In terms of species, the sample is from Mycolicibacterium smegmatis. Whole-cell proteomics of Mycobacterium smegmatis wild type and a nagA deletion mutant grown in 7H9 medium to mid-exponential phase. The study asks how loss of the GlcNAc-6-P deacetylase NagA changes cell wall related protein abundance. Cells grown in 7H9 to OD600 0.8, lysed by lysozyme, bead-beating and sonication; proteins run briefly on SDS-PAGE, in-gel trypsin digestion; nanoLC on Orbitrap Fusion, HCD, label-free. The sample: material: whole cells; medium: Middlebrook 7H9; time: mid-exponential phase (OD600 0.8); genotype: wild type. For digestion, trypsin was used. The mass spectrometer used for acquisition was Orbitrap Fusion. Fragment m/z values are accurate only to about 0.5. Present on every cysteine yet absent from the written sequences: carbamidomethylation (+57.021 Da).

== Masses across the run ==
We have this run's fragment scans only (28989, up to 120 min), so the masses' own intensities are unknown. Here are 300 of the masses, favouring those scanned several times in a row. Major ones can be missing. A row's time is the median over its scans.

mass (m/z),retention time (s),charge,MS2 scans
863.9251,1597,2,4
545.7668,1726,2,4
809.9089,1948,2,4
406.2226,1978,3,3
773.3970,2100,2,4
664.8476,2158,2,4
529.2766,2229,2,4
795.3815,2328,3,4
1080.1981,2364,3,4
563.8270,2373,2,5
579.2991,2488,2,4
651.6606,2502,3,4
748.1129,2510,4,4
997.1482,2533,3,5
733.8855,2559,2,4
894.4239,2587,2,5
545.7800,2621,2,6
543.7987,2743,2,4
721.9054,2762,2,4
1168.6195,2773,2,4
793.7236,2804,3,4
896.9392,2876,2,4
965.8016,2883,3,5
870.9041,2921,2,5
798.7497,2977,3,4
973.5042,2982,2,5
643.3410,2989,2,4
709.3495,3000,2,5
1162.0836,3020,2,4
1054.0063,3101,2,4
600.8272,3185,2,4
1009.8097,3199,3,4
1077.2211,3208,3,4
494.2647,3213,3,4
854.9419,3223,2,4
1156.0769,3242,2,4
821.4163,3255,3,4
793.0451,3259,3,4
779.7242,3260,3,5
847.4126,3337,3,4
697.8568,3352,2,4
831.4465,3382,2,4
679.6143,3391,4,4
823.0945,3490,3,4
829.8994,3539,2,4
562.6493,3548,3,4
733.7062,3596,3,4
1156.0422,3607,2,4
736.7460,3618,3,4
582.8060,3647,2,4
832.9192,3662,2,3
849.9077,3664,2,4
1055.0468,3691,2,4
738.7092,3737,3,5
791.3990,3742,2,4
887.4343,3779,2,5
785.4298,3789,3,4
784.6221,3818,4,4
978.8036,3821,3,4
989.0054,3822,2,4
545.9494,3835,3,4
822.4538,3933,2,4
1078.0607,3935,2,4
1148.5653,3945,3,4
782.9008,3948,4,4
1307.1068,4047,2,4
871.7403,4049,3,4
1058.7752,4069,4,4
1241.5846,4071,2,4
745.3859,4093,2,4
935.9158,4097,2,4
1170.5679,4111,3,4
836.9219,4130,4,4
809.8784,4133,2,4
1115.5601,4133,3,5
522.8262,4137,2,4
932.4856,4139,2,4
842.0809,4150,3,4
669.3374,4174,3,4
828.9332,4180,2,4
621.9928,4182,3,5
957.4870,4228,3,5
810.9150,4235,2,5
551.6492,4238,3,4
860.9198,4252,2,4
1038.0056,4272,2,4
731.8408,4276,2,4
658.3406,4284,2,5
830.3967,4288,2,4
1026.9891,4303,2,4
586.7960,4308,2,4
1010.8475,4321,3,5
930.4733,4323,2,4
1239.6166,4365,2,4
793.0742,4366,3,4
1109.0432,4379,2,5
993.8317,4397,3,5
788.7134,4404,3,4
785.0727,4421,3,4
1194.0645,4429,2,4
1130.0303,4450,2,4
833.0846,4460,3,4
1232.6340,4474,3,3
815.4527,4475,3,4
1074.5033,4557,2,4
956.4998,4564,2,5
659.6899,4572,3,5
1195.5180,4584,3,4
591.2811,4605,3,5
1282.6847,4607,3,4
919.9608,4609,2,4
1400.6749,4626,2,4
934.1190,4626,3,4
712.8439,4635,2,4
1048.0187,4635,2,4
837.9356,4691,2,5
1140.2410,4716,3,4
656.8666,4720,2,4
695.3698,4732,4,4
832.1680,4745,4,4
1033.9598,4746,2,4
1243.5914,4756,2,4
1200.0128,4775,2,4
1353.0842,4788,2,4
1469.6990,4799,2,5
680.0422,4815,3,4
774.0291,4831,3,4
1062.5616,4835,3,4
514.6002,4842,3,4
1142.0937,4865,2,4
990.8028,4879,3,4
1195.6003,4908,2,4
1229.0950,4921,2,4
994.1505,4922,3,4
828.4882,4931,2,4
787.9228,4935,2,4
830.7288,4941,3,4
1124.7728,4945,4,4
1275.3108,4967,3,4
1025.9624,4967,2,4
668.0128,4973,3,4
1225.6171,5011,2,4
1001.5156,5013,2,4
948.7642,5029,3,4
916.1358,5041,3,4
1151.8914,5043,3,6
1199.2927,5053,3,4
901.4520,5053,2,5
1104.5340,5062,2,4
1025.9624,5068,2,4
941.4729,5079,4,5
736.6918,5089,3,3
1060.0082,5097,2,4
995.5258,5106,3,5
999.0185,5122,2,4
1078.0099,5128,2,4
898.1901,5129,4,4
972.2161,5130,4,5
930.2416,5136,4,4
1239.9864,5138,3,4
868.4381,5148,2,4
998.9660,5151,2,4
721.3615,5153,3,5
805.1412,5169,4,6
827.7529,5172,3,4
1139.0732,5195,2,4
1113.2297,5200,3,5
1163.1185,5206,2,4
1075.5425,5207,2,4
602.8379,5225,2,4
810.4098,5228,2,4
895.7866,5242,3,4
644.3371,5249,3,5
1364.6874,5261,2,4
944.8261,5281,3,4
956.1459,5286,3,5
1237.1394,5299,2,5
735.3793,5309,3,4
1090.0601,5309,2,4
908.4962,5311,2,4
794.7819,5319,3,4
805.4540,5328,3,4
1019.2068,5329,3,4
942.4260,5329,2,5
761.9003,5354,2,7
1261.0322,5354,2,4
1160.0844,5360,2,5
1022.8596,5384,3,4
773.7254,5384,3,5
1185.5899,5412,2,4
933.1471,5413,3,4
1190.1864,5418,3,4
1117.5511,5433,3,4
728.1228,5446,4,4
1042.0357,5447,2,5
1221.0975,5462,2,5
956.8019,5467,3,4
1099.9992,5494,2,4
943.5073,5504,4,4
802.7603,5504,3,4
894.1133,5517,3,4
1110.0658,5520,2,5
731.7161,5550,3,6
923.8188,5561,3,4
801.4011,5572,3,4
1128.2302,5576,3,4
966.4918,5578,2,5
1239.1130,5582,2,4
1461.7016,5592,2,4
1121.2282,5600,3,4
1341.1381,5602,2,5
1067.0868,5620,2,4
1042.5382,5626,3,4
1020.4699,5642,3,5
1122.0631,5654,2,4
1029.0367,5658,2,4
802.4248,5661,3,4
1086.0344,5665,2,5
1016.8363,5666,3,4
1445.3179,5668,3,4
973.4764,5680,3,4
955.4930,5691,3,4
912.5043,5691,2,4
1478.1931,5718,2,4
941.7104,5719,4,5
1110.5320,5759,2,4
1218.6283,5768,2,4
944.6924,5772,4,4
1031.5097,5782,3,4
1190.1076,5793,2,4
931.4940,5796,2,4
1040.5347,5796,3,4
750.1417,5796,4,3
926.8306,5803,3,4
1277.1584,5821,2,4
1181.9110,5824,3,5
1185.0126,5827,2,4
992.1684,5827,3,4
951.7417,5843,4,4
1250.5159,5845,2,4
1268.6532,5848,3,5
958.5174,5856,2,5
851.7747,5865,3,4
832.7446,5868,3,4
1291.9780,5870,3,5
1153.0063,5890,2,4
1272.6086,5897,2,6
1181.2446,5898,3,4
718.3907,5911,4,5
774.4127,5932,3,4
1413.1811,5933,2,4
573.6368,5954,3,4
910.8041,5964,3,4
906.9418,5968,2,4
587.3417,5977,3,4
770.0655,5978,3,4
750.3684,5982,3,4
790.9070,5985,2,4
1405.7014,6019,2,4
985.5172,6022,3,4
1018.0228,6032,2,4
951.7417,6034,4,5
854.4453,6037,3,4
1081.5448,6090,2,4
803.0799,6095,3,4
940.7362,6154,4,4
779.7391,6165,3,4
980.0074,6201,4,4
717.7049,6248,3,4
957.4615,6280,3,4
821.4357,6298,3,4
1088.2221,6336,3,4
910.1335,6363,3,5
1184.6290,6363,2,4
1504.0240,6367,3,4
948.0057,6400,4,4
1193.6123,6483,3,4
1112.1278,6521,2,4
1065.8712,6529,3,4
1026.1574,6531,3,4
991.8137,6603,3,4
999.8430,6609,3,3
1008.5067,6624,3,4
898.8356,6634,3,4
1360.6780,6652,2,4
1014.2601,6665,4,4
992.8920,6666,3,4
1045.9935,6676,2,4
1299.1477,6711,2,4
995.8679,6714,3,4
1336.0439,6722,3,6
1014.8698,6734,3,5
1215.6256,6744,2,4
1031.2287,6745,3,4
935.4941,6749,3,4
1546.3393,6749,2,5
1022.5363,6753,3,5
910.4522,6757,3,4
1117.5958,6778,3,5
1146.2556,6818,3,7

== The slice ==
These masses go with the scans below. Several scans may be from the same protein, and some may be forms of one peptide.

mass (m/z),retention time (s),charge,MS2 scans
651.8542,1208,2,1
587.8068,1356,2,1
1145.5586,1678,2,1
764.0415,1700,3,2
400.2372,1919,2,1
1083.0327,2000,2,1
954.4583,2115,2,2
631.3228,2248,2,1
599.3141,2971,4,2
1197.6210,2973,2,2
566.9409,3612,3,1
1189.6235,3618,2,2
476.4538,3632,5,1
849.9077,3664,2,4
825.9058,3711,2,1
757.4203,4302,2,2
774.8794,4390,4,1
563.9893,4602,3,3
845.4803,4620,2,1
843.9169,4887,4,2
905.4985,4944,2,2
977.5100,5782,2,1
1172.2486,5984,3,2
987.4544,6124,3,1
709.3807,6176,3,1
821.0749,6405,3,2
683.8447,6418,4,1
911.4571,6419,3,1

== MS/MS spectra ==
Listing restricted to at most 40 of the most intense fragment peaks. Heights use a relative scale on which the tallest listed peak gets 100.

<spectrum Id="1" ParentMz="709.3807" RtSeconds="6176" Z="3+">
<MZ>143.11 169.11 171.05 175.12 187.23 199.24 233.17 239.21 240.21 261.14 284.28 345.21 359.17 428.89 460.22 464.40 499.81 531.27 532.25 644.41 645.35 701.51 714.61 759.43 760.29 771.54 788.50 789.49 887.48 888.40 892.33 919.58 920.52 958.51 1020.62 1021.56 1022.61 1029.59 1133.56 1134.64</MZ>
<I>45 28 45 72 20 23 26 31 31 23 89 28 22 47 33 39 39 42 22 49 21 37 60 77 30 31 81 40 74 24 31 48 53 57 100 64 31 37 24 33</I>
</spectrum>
Annotated peaks: 175.12 y1 +R | 345.21 y3 +AV | 460.22 y4 +D | 531.27 y5 +A | 644.41 y6 +I | 887.48 y9 +GAD | 958.51 y10 +A | 1029.59 y11 +A | 261.14 b2 +M(+15.99)L | 233.17 a2 | 759.43 y7 or b7 | 888.40 y9 iso1
Candidate: M(+15.99)LLASLNPAAVAAGADIADAVR
Est. probability: 0.99
Other possibilities: none found
From: Acyl-CoA synthase (MSMEG_5114, A0R2H4)

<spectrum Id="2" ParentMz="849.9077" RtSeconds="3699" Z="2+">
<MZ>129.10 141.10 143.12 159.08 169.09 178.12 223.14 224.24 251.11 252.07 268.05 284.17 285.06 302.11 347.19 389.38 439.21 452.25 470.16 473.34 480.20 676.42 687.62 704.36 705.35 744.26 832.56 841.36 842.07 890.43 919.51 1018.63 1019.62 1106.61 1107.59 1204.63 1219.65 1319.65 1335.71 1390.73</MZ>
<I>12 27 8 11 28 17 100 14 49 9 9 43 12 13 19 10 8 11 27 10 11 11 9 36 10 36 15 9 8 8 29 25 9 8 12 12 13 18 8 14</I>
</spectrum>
Annotated peaks: 389.38 y3 +TLR | 704.36 y5 +WE | 890.43 y7 +AD | 1106.61 y9 +SE | 1219.65 y10 +L | 251.11 b2 +HI | 480.20 b4 +ND | 347.19 b3-18 | 223.14 a2 | 452.25 a4 | 159.08 immonium W | 705.35 y5 iso1
Candidate: HINDLSEADWETLR
Est. probability: 0.99
Other possibilities: none found
From: Serine hydroxymethyltransferase (glyA, A0R2V7)

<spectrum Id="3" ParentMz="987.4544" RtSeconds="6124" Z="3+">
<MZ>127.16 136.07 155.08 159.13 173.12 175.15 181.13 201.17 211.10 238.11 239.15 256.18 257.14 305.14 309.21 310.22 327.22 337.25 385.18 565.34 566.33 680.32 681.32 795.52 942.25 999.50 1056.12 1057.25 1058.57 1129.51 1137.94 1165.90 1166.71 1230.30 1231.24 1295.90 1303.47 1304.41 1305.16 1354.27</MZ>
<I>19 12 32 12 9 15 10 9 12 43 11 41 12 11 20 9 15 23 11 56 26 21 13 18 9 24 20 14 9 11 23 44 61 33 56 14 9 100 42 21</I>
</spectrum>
Annotated peaks: 175.15 y1 +R | 565.34 y4 +GWF | 680.32 y5 +D | 795.52 y6 +D | 942.25 y16^2 | 1165.90 y20^2 | 1230.30 y21^2 +E | 1303.47 y22^2 +F | 155.08 b2 +GP | 256.18 b3 +T | 305.14 y2-17 | 238.11 b3-18 | 337.25 b4-18 | 127.16 a2 | 327.22 a4 | 136.07 immonium Y | 159.13 immonium W | 566.33 y4 iso1
Candidate: GPTVFEGYLNRPEATAEAFDDDGWFR
Est. probability: 0.90
Other possibilities: none found
From: Acyl-CoA synthase (MSMEG_5114, A0R2H4)

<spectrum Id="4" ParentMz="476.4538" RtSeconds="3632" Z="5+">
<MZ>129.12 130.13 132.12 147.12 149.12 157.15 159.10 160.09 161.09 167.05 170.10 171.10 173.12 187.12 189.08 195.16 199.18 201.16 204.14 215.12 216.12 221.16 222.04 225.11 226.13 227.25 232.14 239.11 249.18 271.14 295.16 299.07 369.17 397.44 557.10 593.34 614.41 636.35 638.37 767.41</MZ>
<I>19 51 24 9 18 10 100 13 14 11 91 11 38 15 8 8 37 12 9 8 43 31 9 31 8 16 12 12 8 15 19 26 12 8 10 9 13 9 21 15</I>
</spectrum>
Annotated peaks: 147.12 y1 +K | 204.14 y2 +G | 557.10 y10^2 | 227.25 b2 +LL | 129.12 y1-18 | 187.12 y2-17 | 199.18 a2
Candidate: LLGMSLDAGGHLTHGFRPNISGK
Est. probability: 0.60
Other possibilities: none found
From: Serine hydroxymethyltransferase (glyA, A0R2V7), if the peptide is right

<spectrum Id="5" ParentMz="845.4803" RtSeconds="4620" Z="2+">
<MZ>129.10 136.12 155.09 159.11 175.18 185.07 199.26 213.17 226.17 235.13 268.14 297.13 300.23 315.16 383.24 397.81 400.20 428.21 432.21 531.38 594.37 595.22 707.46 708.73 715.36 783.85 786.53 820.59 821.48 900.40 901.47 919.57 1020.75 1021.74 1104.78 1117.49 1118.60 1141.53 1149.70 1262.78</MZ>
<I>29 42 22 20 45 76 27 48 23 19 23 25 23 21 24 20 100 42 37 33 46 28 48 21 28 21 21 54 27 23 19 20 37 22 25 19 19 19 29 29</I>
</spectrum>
Annotated peaks: 400.20 y4 | 594.37 y6 +GH | 707.46 y7 +L | 820.59 y8 +L | 919.57 y9 +V | 1020.75 y10 +T | 1149.70 y11 +E | 1262.78 y12 +I | 428.21 b5 | 129.10 y1-18 | 383.24 y4-17 | 821.48 y8 iso1 | 1021.74 y10 iso1
Candidate: IGAGEIETVLLGHPGVK
Est. probability: 0.99
Other possibilities: none found
From: Acyl-CoA synthase (MSMEG_5114, A0R2H4)

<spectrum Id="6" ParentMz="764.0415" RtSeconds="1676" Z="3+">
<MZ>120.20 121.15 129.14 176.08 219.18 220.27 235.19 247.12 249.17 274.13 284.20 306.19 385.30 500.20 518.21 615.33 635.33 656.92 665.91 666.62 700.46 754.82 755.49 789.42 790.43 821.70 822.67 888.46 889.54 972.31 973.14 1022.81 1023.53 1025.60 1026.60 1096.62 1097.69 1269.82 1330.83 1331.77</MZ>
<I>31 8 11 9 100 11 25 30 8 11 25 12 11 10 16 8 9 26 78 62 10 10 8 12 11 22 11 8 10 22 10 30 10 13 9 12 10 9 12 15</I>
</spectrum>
Annotated peaks: 284.20 y2 +HK | 385.30 y3 +T | 789.42 y7 | 888.46 y8 +V | 1025.60 y9 +H | 1096.62 y10 +A | 1330.83 y12 +PH | 665.91 y12^2 | 821.70 y15^2 +DPV | 972.31 y18^2 +GDE | 1022.81 y19^2 +T | 247.12 b2 +VF | 129.14 y1-18 | 656.92 y12-18^2 | 219.18 a2 | 120.20 immonium F | 1026.60 y9 iso1 | 1097.69 y10 iso1
Candidate: VFTGDEDPVPHAHVTTTTTHK
Est. probability: 0.99
Other possibilities: none found
From: Serine hydroxymethyltransferase (glyA, A0R2V7)

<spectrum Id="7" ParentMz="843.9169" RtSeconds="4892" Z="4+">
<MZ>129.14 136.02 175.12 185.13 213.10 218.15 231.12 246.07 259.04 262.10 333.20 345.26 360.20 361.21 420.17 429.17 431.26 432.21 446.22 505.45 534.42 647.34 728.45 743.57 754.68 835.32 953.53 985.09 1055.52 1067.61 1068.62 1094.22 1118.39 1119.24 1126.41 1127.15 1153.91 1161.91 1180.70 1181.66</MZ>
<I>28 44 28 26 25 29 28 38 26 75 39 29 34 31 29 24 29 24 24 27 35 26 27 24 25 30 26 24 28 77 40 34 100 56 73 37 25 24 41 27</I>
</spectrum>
Annotated peaks: 218.15 y2 +AK | 420.17 y4 +MA | 743.57 y7 +SHV | 953.53 y9 +PL | 1067.61 y11 +GG | 1180.70 y12 +L | 754.68 y15^2 +PMV | 1118.39 y22^2 | 262.10 b3 +GGM(+15.99) | 129.14 y1-18 | 333.20 a4 | 446.22 a5 | 534.42 y11^2 or b10^2 | 1153.91 y23^2 or b22^2 | 136.02 immonium Y | 1068.62 y11 iso1 | 1181.66 y12 iso1
Candidate: GGM(+15.99)VLATEEYAPAVDKGCPMVLGGPLSHVMAAK
Est. probability: 0.70
Other possibilities: GGMVLATEEYAPAVDKGCPM(+15.99)VLGGPLSHVMAAK [0.20]
Same sequence; the site is what is uncertain.
From: Serine hydroxymethyltransferase (glyA, A0R2V7)

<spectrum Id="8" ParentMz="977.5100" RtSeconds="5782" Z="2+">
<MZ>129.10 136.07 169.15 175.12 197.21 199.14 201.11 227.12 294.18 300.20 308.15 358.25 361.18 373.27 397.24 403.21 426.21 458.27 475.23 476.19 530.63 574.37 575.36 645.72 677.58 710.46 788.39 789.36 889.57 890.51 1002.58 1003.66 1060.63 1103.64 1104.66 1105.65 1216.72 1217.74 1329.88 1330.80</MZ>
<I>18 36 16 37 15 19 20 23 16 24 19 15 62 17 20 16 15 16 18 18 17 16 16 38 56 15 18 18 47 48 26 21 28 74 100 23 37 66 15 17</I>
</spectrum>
Annotated peaks: 175.12 y1 +R | 361.18 y3 +GE | 475.23 y4 +N | 574.37 y5 +V | 788.39 y7 +TL | 889.57 y8 +T | 1002.58 y9 +I | 1103.64 y10 +T | 1216.72 y11 +I | 1329.88 y12 +L | 308.15 b3 +YGS | 458.27 y4-17 | 710.46 a7 | 1003.66 y9 iso1
Candidate: YGSTESLITITTLVNGER
Est. probability: 0.99
Other possibilities: none found
From: Acyl-CoA synthase (MSMEG_5114, A0R2H4)

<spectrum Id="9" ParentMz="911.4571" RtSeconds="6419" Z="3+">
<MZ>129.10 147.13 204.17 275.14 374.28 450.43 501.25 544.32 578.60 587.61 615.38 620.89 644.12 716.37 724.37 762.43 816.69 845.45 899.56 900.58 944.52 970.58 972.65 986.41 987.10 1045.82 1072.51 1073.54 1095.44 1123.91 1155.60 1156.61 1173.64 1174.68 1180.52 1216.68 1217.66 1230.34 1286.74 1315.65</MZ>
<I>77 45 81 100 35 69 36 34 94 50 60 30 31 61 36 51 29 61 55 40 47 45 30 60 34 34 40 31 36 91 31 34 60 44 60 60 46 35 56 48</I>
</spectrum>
Annotated peaks: 147.13 y1 +K | 204.17 y2 +G | 275.14 y3 +A | 374.28 y4 +V | 544.32 y6 +GL | 615.38 y7 +A | 762.43 y8 +F | 899.56 y9 +H | 450.43 y9^2 | 970.58 y10 +A | 1216.68 y12 +DM | 1315.65 y13 +V | 716.37 b6 | 845.45 b7 +E | 501.25 b9^2 +VG | 1072.51 b10 +A | 1173.64 b11 +T | 587.61 b11^2 | 1286.74 b12 +L | 644.12 b12^2 | 816.69 b15^2 +MVD | 986.41 b18^2 +MAH | 1095.44 b20^2 +FA | 1123.91 b21^2 +G | 1180.52 b22^2 +L | 129.10 y1-18 | 1155.60 b11-18 | 1156.61 b11-17 | 944.52 b8 or y19^2 | 900.58 y9 iso1 | 1073.54 b10 iso1 | 1174.68 b11 iso1 | 1217.66 y12 iso1
Candidate: MREIADEVGATLMVDMAHFAGLVAGK
Est. probability: 0.99
Other possibilities: none found
From: Serine hydroxymethyltransferase (glyA, A0R2V7)

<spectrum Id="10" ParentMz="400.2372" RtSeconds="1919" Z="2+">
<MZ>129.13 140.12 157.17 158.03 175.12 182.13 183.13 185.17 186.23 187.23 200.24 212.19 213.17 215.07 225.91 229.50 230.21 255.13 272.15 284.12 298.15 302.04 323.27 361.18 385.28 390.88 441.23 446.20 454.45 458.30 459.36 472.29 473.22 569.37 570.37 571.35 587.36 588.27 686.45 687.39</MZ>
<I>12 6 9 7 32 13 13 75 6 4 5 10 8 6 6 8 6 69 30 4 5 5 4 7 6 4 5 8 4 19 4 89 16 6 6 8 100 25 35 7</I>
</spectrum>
Annotated peaks: 175.12 y1 +R | 272.15 y2 +P | 385.28 y3 +L | 472.29 y4 +S | 587.36 y5 +D | 686.45 y6 +V | 213.17 b2 +IV | 157.17 y1-18 | 255.13 y2-17 | 569.37 y5-18 | 570.37 y5-17 | 185.17 a2 | 473.22 y4 iso1 | 588.27 y5 iso1 | 687.39 y6 iso1
Candidate: IVDSLPR
Est. probability: 0.99
Other possibilities: none found
From: Acyl-CoA synthase (MSMEG_5114, A0R2H4)

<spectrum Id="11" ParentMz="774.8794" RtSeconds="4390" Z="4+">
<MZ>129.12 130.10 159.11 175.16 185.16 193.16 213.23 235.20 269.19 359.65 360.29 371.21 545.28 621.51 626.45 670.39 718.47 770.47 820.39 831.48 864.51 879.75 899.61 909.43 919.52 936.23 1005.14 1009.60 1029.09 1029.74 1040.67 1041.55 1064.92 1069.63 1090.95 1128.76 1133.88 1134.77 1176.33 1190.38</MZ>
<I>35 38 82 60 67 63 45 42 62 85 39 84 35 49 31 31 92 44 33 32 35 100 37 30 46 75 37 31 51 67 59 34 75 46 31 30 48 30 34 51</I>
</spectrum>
Annotated peaks: 175.16 y1 +R | 371.21 y3 +PV | 621.51 y5 +HI | 718.47 y6 +P | 831.48 y7 +L | 879.75 y16^2 | 936.23 y17^2 +L | 1029.09 y18^2 +W | 1064.92 y19^2 +A | 1128.76 y20^2 +Q | 269.19 b2 +HM | 626.45 b5 +LED | 1005.14 b18^2 | 1133.88 b21^2 +AEG | 1190.38 b22^2 +L | 670.39 b12^2 or b18^3 | 1040.67 b19^2 or b10 | 159.11 immonium W
Candidate: HMLEDSGAQAWLGERPDDAEGLPHIPVR
Est. probability: 0.99
Other possibilities: none found
From: Acyl-CoA synthase (MSMEG_5114, A0R2H4)

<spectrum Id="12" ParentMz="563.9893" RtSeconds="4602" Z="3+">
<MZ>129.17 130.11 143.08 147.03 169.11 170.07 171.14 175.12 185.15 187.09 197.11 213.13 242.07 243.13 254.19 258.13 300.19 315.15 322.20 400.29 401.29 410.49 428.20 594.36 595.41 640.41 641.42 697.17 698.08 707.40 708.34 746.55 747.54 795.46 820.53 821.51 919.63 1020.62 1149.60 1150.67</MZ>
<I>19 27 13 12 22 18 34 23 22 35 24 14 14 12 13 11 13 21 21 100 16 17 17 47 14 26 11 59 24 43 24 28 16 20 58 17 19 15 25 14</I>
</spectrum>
The same neutral mass as scan 5, at another charge and at about the same time. Shared peaks include that scan's b5, y4, y6, y7, y8, y9, y10 and y11.
Annotated peaks: 147.03 y1 +K | 400.29 y4 +PGV | 594.36 y6 +GH | 707.40 y7 +L | 820.53 y8 +L | 919.63 y9 +V | 1020.62 y10 +T | 1149.60 y11 +E | 171.14 b2 +IG | 242.07 b3 +A | 428.20 b5 +GE | 129.17 y1-18 | 130.11 y1-17 | 401.29 y4 iso1 | 595.41 y6 iso1 | 708.34 y7 iso1 | 821.51 y8 iso1 | 1150.67 y11 iso1
Candidate: IGAGEIETVLLGHPGVK
Est. probability: 0.99
Other possibilities: none found
From: Acyl-CoA synthase (MSMEG_5114, A0R2H4)

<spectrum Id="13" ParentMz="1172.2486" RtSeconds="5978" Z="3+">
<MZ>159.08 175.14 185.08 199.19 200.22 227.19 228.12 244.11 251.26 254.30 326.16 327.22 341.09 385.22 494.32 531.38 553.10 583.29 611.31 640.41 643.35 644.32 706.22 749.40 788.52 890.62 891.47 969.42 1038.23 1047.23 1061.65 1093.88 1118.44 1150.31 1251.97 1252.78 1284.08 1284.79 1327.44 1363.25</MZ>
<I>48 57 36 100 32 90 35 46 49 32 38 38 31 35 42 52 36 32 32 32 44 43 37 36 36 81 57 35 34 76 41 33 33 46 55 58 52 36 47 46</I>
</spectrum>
Annotated peaks: 175.14 y1 +R | 583.29 y5 | 640.41 y6 +G | 1093.88 y19^2 | 1150.31 y20^2 +L | 1284.08 y23^2 +PAV | 1327.44 y24^2 +S | 227.19 b2 +LI | 385.22 b4 +AS | 199.19 a2 | 159.08 immonium W
Candidate: LIASENYASPAVLLTM(+15.99)GTWFSDKYAEGTIGHR
Est. probability: 0.90
Other possibilities: none found
From: Serine hydroxymethyltransferase (glyA, A0R2V7)

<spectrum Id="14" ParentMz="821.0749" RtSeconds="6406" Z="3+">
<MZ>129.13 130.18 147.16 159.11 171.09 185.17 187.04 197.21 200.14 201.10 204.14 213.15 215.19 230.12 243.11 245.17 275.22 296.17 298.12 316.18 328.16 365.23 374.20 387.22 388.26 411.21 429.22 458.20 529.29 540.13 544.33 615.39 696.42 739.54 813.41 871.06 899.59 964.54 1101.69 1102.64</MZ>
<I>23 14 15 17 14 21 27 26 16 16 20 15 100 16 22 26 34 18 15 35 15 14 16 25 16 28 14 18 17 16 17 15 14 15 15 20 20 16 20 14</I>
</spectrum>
Against scan 9, the neutral mass is about 271.15 Da lighter. Recurring here: scan 9's y1, y2, y3, y4, y6, y7 and y9.
Annotated peaks: 147.16 y1 +K | 204.14 y2 +G | 275.22 y3 +A | 374.20 y4 +V | 544.33 y6 +GL | 615.39 y7 +A | 899.59 y9 +HF | 1101.69 y11 +MA | 243.11 b2 +EI | 429.22 b4 +AD | 129.13 y1-18 | 296.17 b3-18 | 411.21 b4-18 | 696.42 b7-18 | 215.19 a2 | 1102.64 y11 iso1
Candidate: EIADEVGATLM(+15.99)VDMAHFAGLVAGK
Est. probability: 0.75
Other possibilities: EIADEVGATLMVDM(+15.99)AHFAGLVAGK [0.15]
Same sequence; the site is what is uncertain.
From: Serine hydroxymethyltransferase (glyA, A0R2V7)

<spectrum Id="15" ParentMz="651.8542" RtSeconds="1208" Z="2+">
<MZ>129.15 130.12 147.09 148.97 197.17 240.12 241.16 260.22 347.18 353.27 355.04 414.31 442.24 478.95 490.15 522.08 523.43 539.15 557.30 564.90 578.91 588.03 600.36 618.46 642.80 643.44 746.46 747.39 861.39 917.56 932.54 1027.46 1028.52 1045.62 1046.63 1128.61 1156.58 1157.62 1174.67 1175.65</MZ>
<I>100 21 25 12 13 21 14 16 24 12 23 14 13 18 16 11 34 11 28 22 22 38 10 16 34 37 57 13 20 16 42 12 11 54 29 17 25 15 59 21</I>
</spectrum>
Annotated peaks: 147.09 y1 +K | 260.22 y2 +L | 347.18 y3 +S | 618.46 y5 +RD | 746.46 y6 +Q | 861.39 y7 +D | 932.54 y8 +A | 1045.62 y9 +L | 523.43 y9^2 | 1174.67 y10 +E | 588.03 y10^2 | 442.24 b4 | 557.30 b5 +D | 478.95 b8^2 +QRD | 1156.58 b10 +SL | 129.15 y1-18 | 600.36 y5-18 | 240.12 b2-18 | 353.27 b3-18 | 414.31 a4 | 1128.61 a10 | 578.91 b10^2 or y10-18^2 | 642.80 precursor-18^2 | 747.39 y6 iso1 | 1046.63 y9 iso1 | 1175.65 y10 iso1
Candidate: KELADQRDSLK
Est. probability: 0.99
Other possibilities: none found
From: Serine hydroxymethyltransferase (glyA, A0R2V7)

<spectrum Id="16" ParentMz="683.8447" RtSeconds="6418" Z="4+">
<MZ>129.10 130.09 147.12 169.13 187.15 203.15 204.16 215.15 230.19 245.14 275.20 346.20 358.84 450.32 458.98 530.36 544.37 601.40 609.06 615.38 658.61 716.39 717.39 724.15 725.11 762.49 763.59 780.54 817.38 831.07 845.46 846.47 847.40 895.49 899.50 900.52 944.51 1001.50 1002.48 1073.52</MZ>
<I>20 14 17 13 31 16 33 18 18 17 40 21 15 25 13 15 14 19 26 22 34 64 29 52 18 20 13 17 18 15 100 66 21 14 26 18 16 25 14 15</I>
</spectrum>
The same neutral mass as scan 9, at another charge and at about the same time. The peaks in common include that scan's y1, y2, y3, y6, y7, y8, y9 and y9^2.
Annotated peaks: 147.12 y1 +K | 204.16 y2 +G | 275.20 y3 +A | 544.37 y6 +GLV | 615.38 y7 +A | 762.49 y8 +F | 899.50 y9 +H | 450.32 y9^2 | 609.06 y12^2 +DMA | 658.61 y13^2 +V | 724.15 y14^2 +M | 780.54 y15^2 +L | 831.07 y16^2 +T | 530.36 b4 | 601.40 b5 +A | 716.39 b6 +D | 358.84 b6^2 | 845.46 b7 +E | 1001.50 b9 +VG | 129.10 y1-18 | 187.15 y2-17 | 817.38 a7 | 944.51 b8 or y19^2 | 717.39 b6 iso1 | 846.47 b7 iso1 | 900.52 y9 iso1 | 1002.48 b9 iso1
Candidate: MREIADEVGATLMVDMAHFAGLVAGK
Est. probability: 0.99
Other possibilities: none found
From: Serine hydroxymethyltransferase (glyA, A0R2V7)

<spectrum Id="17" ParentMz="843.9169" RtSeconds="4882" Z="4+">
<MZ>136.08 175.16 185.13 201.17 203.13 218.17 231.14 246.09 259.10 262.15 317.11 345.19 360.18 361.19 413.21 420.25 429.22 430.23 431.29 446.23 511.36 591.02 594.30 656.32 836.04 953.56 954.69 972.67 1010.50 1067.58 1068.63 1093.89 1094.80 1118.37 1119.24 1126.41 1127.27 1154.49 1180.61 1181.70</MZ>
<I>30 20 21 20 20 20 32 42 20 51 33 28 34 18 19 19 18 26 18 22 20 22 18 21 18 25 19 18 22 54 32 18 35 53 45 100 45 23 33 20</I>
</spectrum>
Annotated peaks: 218.17 y2 +AK | 420.25 y4 +MA | 656.32 y6 +HV | 429.22 y8^2 +LS | 953.56 y9 +P | 1010.50 y10 +G | 1067.58 y11 +G | 1180.61 y12 +L | 591.02 y12^2 | 1126.41 y22^2 | 972.67 y28^3 | 246.09 b3 +GGM | 345.19 b4 +V | 201.17 y2-17 | 511.36 b6-18 | 430.23 a5 | 136.08 immonium Y | 954.69 y9 iso1 | 1068.63 y11 iso1 | 1181.70 y12 iso1
Candidate: GGMVLATEEYAPAVDKGCPM(+15.99)VLGGPLSHVMAAK
Est. probability: 0.65
Other possibilities: GGM(+15.99)VLATEEYAPAVDKGCPMVLGGPLSHVMAAK [0.20]
Same sequence; the site is what is uncertain.
From: Serine hydroxymethyltransferase (glyA, A0R2V7)

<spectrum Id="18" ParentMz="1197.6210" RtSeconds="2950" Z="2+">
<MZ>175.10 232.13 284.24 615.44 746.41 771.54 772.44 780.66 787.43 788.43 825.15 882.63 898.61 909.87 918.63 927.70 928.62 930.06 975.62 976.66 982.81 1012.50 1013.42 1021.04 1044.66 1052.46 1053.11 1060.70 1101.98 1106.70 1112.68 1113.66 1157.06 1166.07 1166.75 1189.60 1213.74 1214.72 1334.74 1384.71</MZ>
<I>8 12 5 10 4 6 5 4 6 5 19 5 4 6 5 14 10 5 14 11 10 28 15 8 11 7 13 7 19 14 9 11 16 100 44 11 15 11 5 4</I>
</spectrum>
Annotated peaks: 615.44 y6 | 771.54 y7 +R | 918.63 y8 +F | 975.62 y9 +G | 1112.68 y10 +H | 1213.74 y11 +T | 825.15 y16^2 | 882.63 y17^2 +D | 982.81 y19^2 +SL | 284.24 b3 +LLG | 746.41 b7 | 780.66 y15-18^2 | 1189.60 precursor-17^2 | 1214.72 y11 iso1
Candidate: LLGM(+15.99)SLDAGGHLTHGFRPNISGK
Est. probability: 0.99
Other possibilities: none found
From: Serine hydroxymethyltransferase (glyA, A0R2V7)

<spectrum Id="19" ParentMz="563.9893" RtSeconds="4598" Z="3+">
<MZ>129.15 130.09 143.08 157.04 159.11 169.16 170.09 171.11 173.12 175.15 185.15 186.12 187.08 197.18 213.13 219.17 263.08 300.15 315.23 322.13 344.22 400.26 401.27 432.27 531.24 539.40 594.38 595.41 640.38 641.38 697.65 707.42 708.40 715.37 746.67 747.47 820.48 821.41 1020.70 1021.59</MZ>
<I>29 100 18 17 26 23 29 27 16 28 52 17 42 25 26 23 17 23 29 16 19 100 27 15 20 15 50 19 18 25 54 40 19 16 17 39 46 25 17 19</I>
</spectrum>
Same precursor as scan 12 and at about the same time. The peaks in common include that scan's y4, y6, y7, y8 and y10.
Annotated peaks: 400.26 y4 | 594.38 y6 +GH | 707.42 y7 +L | 820.48 y8 +L | 1020.70 y10 +TV | 129.15 y1-18 | 130.09 y1-17 | 143.08 a2 | 401.27 y4 iso1 | 595.41 y6 iso1 | 708.40 y7 iso1 | 821.41 y8 iso1
Candidate: IGAGEIETVLLGHPGVK
Est. probability: 0.90
Other possibilities: none found
From: Acyl-CoA synthase (MSMEG_5114, A0R2H4)

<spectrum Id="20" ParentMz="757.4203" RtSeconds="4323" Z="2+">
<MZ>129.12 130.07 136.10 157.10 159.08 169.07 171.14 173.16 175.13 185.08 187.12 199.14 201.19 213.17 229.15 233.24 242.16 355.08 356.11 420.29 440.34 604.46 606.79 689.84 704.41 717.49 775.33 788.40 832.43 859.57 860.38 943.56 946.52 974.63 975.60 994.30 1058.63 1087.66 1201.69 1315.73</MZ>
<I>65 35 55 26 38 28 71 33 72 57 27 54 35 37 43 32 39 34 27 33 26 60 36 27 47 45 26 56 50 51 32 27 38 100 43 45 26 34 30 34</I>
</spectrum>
Annotated peaks: 175.13 y1 +R | 420.29 y4 +SSA | 604.46 y6 +AL | 717.49 y7 +L | 788.40 y8 +A | 859.57 y9 +A | 974.63 y10 +D | 1087.66 y11 +L | 1201.69 y12 +N | 1315.73 y13 +N | 199.14 b2 +VV | 157.10 y1-18 | 171.14 a2 | 860.38 y9 iso1 | 975.60 y10 iso1
Candidate: VVNNLDAALALSSAR
Est. probability: 0.99
Other possibilities: none found
From: Acyl-CoA synthase (MSMEG_5114, A0R2H4)

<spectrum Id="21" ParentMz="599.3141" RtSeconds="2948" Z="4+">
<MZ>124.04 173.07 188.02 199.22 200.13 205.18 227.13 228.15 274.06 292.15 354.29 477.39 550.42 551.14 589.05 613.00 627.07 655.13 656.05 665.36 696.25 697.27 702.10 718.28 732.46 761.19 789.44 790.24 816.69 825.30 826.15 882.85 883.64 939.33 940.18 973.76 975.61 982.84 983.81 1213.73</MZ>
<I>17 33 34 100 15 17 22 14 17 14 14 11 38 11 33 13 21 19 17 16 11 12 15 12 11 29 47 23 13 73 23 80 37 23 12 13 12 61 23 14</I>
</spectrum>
The same neutral mass as scan 18, in a different charge state and at about the same time. Recurring here: that scan's y9, y11, y16^2, y17^2 and y19^2.
Annotated peaks: 975.61 y9 | 1213.73 y11 +TH | 732.46 y13^2 +HL | 789.44 y15^2 +GG | 825.30 y16^2 +A | 550.42 y16^3 | 882.85 y17^2 +D | 589.05 y17^3 | 982.84 y19^2 +SL | 227.13 b2 +LL | 274.06 y3-17 | 199.22 a2 | 761.19 y14^2 or y22^3 | 939.33 y18^2 or b18^2
Candidate: LLGM(+15.99)SLDAGGHLTHGFRPNISGK
Est. probability: 0.99
Other possibilities: none found
From: Serine hydroxymethyltransferase (glyA, A0R2V7)

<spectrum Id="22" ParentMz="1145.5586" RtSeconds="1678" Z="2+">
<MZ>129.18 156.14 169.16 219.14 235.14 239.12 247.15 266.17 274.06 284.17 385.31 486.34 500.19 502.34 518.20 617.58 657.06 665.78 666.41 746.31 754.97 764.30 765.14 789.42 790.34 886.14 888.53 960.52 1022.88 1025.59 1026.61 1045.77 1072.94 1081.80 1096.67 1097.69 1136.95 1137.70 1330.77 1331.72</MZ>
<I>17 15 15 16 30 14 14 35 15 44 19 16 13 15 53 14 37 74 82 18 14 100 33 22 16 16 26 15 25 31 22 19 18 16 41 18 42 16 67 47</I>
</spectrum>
Same neutral mass as scan 6, in a different charge state and at about the same time. The peaks in common include scan 6's y3, y7, y8, y9, y10, y12, y12^2 and y19^2.
Annotated peaks: 284.17 y2 +HK | 385.31 y3 +T | 486.34 y4 +T | 789.42 y7 +TTT | 888.53 y8 +V | 1025.59 y9 +H | 1096.67 y10 +A | 617.58 y11^2 +H | 1330.77 y12 +P | 665.78 y12^2 | 886.14 y16^2 | 1022.88 y19^2 +TGD | 247.15 b2 +VF | 764.30 b7 | 960.52 b9 +PV | 129.18 y1-18 | 266.17 y2-18 | 657.06 y12-18^2 | 754.97 y14-18^2 | 502.34 b5-18 | 746.31 b7-18 | 219.14 a2 | 1136.95 precursor-18^2 | 765.14 b7 iso1 | 1026.61 y9 iso1 | 1097.69 y10 iso1 | 1331.72 y12 iso1
Candidate: VFTGDEDPVPHAHVTTTTTHK
Est. probability: 0.99
Other possibilities: none found
From: Serine hydroxymethyltransferase (glyA, A0R2V7)

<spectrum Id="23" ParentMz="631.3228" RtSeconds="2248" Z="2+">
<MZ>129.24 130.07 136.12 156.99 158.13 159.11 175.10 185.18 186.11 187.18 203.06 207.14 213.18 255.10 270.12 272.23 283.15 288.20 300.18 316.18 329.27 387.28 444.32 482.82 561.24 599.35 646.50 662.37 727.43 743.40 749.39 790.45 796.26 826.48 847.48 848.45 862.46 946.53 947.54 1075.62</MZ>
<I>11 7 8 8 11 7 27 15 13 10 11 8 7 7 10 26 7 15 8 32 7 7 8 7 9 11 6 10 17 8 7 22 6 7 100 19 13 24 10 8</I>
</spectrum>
Annotated peaks: 561.24 y5 | 662.37 y6 +T | 790.45 y8 +GA | 847.48 y9 +G | 946.53 y10 +V | 203.06 b2 +SD | 316.18 b3 +L | 158.13 y1-17 | 185.18 b2-18 | 288.20 a3 | 387.28 a4 | 444.32 a5 | 175.10 y1 or a2 | 848.45 y9 iso1 | 947.54 y10 iso1
Candidate: SDLVGGATSVAER
Est. probability: 0.99
Other possibilities: none found
From: Acyl-CoA synthase (MSMEG_5114, A0R2H4)

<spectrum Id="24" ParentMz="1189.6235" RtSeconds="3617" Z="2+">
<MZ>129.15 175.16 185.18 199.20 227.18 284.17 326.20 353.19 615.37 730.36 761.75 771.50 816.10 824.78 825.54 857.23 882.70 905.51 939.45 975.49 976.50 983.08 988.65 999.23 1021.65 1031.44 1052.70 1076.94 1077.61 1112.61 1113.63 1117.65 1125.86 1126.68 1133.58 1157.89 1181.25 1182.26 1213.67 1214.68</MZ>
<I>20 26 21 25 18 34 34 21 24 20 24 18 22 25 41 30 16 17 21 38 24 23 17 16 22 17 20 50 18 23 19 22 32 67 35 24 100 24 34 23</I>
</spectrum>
Relative to scan 21, the neutral mass is about 15.99 Da lighter. Shared peaks include scan 21's b2, y9 and y11.
Annotated peaks: 771.50 y7 | 975.49 y9 +GF | 1112.61 y10 +H | 1213.67 y11 +T | 1076.94 y21^2 | 1133.58 y22^2 +L | 227.18 b2 +LL | 284.17 b3 +G | 730.36 b7 | 129.15 y1-18 | 816.10 y16-18^2 | 199.20 a2 | 615.37 y6 or b6 | 882.70 y17^2 or b17^2 | 976.50 y9 iso1 | 1113.63 y10 iso1 | 1214.68 y11 iso1
Candidate: LLGMSLDAGGHLTHGFRPNISGK
Est. probability: 0.99
Other possibilities: none found
From: Serine hydroxymethyltransferase (glyA, A0R2V7)

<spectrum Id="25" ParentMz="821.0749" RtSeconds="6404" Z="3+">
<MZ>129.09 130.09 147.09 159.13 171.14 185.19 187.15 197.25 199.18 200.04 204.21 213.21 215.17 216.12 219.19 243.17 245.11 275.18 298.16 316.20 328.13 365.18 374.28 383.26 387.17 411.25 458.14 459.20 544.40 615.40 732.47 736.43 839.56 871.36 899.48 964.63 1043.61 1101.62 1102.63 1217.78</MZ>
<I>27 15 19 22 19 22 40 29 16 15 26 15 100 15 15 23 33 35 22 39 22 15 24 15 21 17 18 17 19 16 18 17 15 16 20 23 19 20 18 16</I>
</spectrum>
Against scan 9, the neutral mass is about 271.15 Da lighter. Shared peaks include scan 9's y1, y2, y3, y4, y6, y7 and y9.
Annotated peaks: 147.09 y1 +K | 204.21 y2 +G | 275.18 y3 +A | 374.28 y4 +V | 544.40 y6 +GL | 615.40 y7 +A | 899.48 y9 +HF | 1101.62 y11 +MA | 243.17 b2 +EI | 129.09 y1-18 | 187.15 y2-17 | 411.25 b4-18 | 215.17 a2
Candidate: EIADEVGATLM(+15.99)VDMAHFAGLVAGK
Est. probability: 0.80
Other possibilities: EIADEVGATLMVDM(+15.99)AHFAGLVAGK [0.10]
Same sequence; the site is what is uncertain.
From: Serine hydroxymethyltransferase (glyA, A0R2V7)

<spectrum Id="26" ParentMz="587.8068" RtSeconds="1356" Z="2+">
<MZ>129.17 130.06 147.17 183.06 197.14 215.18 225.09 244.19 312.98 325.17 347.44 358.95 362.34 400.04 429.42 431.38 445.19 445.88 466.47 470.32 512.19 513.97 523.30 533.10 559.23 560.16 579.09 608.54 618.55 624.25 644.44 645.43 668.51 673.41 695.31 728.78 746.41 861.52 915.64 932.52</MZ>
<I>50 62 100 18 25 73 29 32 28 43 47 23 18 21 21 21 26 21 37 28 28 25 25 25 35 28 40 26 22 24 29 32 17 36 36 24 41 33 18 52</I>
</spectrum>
Compared with scan 15, the neutral mass is about 128.09 Da lighter. Shared peaks include scan 15's y1, y3, y5, y6, y7, y8 and y9^2. Shifted by that mass: scan 15's b5 to 429.42 (b4 here).
Annotated peaks: 147.17 y1 +K | 347.44 y3 +SL | 618.55 y5 +RD | 746.41 y6 +Q | 861.52 y7 +D | 431.38 y7^2 | 932.52 y8 +A | 523.30 y9^2 +L | 429.42 b4 | 129.17 y1-18 | 445.19 y4-17 | 225.09 b2-18 | 215.18 a2 | 579.09 precursor-18^2
Candidate: ELADQRDSLK
Est. probability: 0.99
Other possibilities: none found
From: Serine hydroxymethyltransferase (glyA, A0R2V7)

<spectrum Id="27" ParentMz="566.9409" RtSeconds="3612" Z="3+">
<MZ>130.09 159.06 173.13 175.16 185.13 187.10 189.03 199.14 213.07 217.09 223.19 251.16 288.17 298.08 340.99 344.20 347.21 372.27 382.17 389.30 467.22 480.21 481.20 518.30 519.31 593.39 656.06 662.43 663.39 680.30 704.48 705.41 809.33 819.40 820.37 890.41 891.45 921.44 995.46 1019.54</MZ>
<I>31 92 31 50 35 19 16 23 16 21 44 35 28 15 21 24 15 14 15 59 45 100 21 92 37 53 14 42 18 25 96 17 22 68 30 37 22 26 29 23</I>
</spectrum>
Same neutral mass as scan 2, at another charge. Recurring here: scan 2's b2, b4, y3, y5 and y7.
Annotated peaks: 175.16 y1 +R | 288.17 y2 +L | 389.30 y3 +T | 518.30 y4 +E | 704.48 y5 +W | 819.40 y6 +D | 890.41 y7 +A | 1019.54 y8 +E | 251.16 b2 +HI | 480.21 b4 +ND | 593.39 b5 +L | 680.30 b6 +S | 340.99 b6^2 | 809.33 b7 +E | 995.46 b9 +AD | 656.06 b11^2 +WE | 372.27 y3-17 | 347.21 b3-18 | 223.19 a2 | 159.06 immonium W | 481.20 b4 iso1 | 519.31 y4 iso1 | 705.41 y5 iso1 | 820.37 y6 iso1 | 891.45 y7 iso1
Candidate: HINDLSEADWETLR
Est. probability: 0.99
Other possibilities: none found
From: Serine hydroxymethyltransferase (glyA, A0R2V7)

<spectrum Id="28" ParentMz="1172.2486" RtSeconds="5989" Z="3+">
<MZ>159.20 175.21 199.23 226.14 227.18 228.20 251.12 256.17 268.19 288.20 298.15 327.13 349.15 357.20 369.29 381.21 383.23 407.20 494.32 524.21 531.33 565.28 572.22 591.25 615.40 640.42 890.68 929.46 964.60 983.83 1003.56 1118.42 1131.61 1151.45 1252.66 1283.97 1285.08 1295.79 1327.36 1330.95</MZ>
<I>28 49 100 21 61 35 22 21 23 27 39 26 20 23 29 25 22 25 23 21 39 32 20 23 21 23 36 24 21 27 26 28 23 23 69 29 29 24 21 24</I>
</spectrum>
Same precursor as scan 13 and at about the same time. Shared peaks include that scan's b2, y1, y6, y23^2 and y24^2.
Annotated peaks: 175.21 y1 +R | 369.29 y3 +GH | 640.42 y6 +GTI | 1003.56 y9 +YAE | 1131.61 y10 +K | 1283.97 y23^2 | 1327.36 y24^2 +S | 227.18 b2 +LI | 298.15 b3 +A | 199.23 a2 | 159.20 immonium W
Candidate: LIASENYASPAVLLTM(+15.99)GTWFSDKYAEGTIGHR
Est. probability: 0.90
Other possibilities: none found
From: Serine hydroxymethyltransferase (glyA, A0R2V7)

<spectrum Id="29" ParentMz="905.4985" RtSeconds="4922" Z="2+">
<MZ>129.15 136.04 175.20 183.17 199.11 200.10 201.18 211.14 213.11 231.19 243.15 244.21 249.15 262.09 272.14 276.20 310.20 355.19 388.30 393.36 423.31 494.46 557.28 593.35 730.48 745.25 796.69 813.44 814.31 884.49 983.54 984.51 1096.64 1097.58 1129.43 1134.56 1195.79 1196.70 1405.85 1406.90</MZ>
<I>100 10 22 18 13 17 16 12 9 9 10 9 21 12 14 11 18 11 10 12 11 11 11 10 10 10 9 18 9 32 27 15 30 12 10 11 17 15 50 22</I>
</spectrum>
Annotated peaks: 175.20 y1 +R | 272.14 y2 +P | 593.35 y5 +SAY | 813.44 y7 +GY | 884.49 y8 +A | 983.54 y9 +V | 1096.64 y10 +L | 1195.79 y11 +V | 1405.85 y13 +PL | 388.30 b3-17 | 249.15 a2 | 136.04 immonium Y | 814.31 y7 iso1 | 984.51 y9 iso1 | 1097.58 y10 iso1 | 1196.70 y11 iso1 | 1406.90 y13 iso1
Candidate: EFKPLVLVAGYSAYPR
Est. probability: 0.99
Other possibilities: none found
From: Serine hydroxymethyltransferase (glyA, A0R2V7)

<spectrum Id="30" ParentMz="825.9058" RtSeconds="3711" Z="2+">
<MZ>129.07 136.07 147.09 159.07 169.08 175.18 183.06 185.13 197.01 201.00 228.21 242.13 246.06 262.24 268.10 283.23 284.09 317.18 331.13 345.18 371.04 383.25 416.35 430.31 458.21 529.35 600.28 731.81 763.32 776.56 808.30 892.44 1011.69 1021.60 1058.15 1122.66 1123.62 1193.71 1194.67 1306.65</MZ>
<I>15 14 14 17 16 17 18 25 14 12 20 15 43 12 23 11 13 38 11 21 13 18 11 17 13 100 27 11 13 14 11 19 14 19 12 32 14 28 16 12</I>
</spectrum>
Annotated peaks: 147.09 y1 +K | 262.24 y2 +D | 600.28 y6 | 763.32 y7 +Y | 892.44 y8 +E | 1021.60 y9 +E | 1122.66 y10 +T | 1193.71 y11 +A | 1306.65 y12 +L | 246.06 b3 +GGM | 345.18 b4 +V | 458.21 b5 +L | 129.07 y1-18 | 228.21 b3-18 | 317.18 a4 | 430.31 a5 | 529.35 y5 or b6 | 136.07 immonium Y | 1123.62 y10 iso1 | 1194.67 y11 iso1
Candidate: GGMVLATEEYAPAVDK
Est. probability: 0.99
Other possibilities: none found
From: Serine hydroxymethyltransferase (glyA, A0R2V7)

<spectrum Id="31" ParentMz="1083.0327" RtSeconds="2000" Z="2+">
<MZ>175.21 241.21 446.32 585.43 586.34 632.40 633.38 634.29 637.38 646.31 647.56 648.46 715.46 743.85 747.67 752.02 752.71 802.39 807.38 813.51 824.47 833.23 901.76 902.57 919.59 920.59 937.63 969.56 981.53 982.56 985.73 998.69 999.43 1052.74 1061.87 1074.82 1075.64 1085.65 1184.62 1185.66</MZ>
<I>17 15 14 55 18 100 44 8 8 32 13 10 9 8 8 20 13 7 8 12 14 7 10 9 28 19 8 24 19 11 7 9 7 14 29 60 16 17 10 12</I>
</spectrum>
Annotated peaks: 175.21 y1 +R | 446.32 y4 +TIG | 632.40 y6 +GE | 981.53 y9 +PHD | 585.43 b5 | 1085.65 b10 | 1184.62 b11 +V | 241.21 b2-17 | 586.34 b5 iso1 | 633.38 y6 iso1 | 982.56 y9 iso1
Candidate: TRLVDENGAEVPHDGETIGR
Est. probability: 0.90
Other possibilities: none found
From: Acyl-CoA synthase (MSMEG_5114, A0R2H4)

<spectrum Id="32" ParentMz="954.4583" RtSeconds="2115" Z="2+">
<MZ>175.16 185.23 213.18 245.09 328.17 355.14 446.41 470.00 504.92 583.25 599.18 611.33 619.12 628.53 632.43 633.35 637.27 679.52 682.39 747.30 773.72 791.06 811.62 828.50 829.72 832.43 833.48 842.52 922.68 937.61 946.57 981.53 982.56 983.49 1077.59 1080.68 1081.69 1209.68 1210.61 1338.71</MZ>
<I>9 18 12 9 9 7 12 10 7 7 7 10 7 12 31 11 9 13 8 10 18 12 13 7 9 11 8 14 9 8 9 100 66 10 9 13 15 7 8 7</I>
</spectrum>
Compared with scan 31, the neutral mass is about 257.15 Da lighter. Shared peaks include that scan's y1, y4, y6 and y9. Shifted by that mass: that scan's b5 to 328.17 (b3 here), b10 to 828.50 (b8 here).
Annotated peaks: 175.16 y1 +R | 446.41 y4 +TIG | 632.43 y6 +GE | 747.30 y7 +D | 981.53 y9 +PH | 1080.68 y10 +V | 1209.68 y11 +E | 791.06 y15^2 | 213.18 b2 +LV | 328.17 b3 +D | 628.53 b6 +ENG | 828.50 b8 +AE | 611.33 b6-17 | 682.39 b7-17 | 185.23 a2 | 633.35 y6 iso1 | 982.56 y9 iso1
Candidate: LVDENGAEVPHDGETIGR
Est. probability: 0.99
Other possibilities: none found
From: Acyl-CoA synthase (MSMEG_5114, A0R2H4)

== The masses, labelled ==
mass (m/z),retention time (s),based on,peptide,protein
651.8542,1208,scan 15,KELADQRDSLK,glyA
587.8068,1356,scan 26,ELADQRDSLK,glyA
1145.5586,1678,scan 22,VFTGDEDPVPHAHVTTTTTHK,glyA
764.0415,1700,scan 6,VFTGDEDPVPHAHVTTTTTHK,glyA
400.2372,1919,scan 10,IVDSLPR,Acyl-CoA synthase (A0R2H4)
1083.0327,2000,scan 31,TRLVDENGAEVPHDGETIGR,Acyl-CoA synthase (A0R2H4)
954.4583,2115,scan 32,LVDENGAEVPHDGETIGR,Acyl-CoA synthase (A0R2H4)
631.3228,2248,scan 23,SDLVGGATSVAER,Acyl-CoA synthase (A0R2H4)
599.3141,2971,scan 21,LLGM(+15.99)SLDAGGHLTHGFRPNISGK,glyA
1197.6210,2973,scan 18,LLGM(+15.99)SLDAGGHLTHGFRPNISGK,glyA
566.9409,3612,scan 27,HINDLSEADWETLR,glyA
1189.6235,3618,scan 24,LLGMSLDAGGHLTHGFRPNISGK,glyA
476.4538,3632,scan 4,LLGMSLDAGGHLTHGFRPNISGK (uncertain),"glyA, if the peptide is right"
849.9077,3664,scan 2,HINDLSEADWETLR,glyA
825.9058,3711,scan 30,GGMVLATEEYAPAVDK,glyA
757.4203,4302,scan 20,VVNNLDAALALSSAR,Acyl-CoA synthase (A0R2H4)
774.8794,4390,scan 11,HMLEDSGAQAWLGERPDDAEGLPHIPVR,Acyl-CoA synthase (A0R2H4)
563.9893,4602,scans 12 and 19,IGAGEIETVLLGHPGVK,Acyl-CoA synthase (A0R2H4)
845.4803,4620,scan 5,IGAGEIETVLLGHPGVK,Acyl-CoA synthase (A0R2H4)
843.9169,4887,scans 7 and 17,GGM(+15.99)VLATEEYAPAVDKGCPMVLGGPLSHVMAAK (site uncertain),glyA
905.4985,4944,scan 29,EFKPLVLVAGYSAYPR,glyA
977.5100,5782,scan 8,YGSTESLITITTLVNGER,Acyl-CoA synthase (A0R2H4)
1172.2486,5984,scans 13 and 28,LIASENYASPAVLLTM(+15.99)GTWFSDKYAEGTIGHR,glyA
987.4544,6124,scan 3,GPTVFEGYLNRPEATAEAFDDDGWFR,Acyl-CoA synthase (A0R2H4)
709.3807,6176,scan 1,M(+15.99)LLASLNPAAVAAGADIADAVR,Acyl-CoA synthase (A0R2H4)
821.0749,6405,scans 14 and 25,EIADEVGATLM(+15.99)VDMAHFAGLVAGK (site uncertain),glyA
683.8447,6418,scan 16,MREIADEVGATLMVDMAHFAGLVAGK,glyA
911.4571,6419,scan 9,MREIADEVGATLMVDMAHFAGLVAGK,glyA

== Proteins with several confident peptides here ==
- Scans 1, 3, 5, 8, 10, 11, 12, 19, 20, 23, 31 and 32: 10 peptides of Acyl-CoA synthase (MSMEG_5114, A0R2H4). These scans cover residues 1-22, 31-43, 88-115, 229-243, 272-289, 303-322, 327-352, 383-399 and 447-453 of its 468 residues.
- Scans 2, 6, 7, 9, 13, 14, 15, 16, 17, 18, 21, 22, 24, 25, 26, 27, 28, 29 and 30: 11 peptides of Serine hydroxymethyltransferase (glyA, A0R2V7). These scans cover residues 48-90, 153-166, 174-196, 223-238, 245-291 and 298-330 of its 490 residues. Scan 4 may belong here too.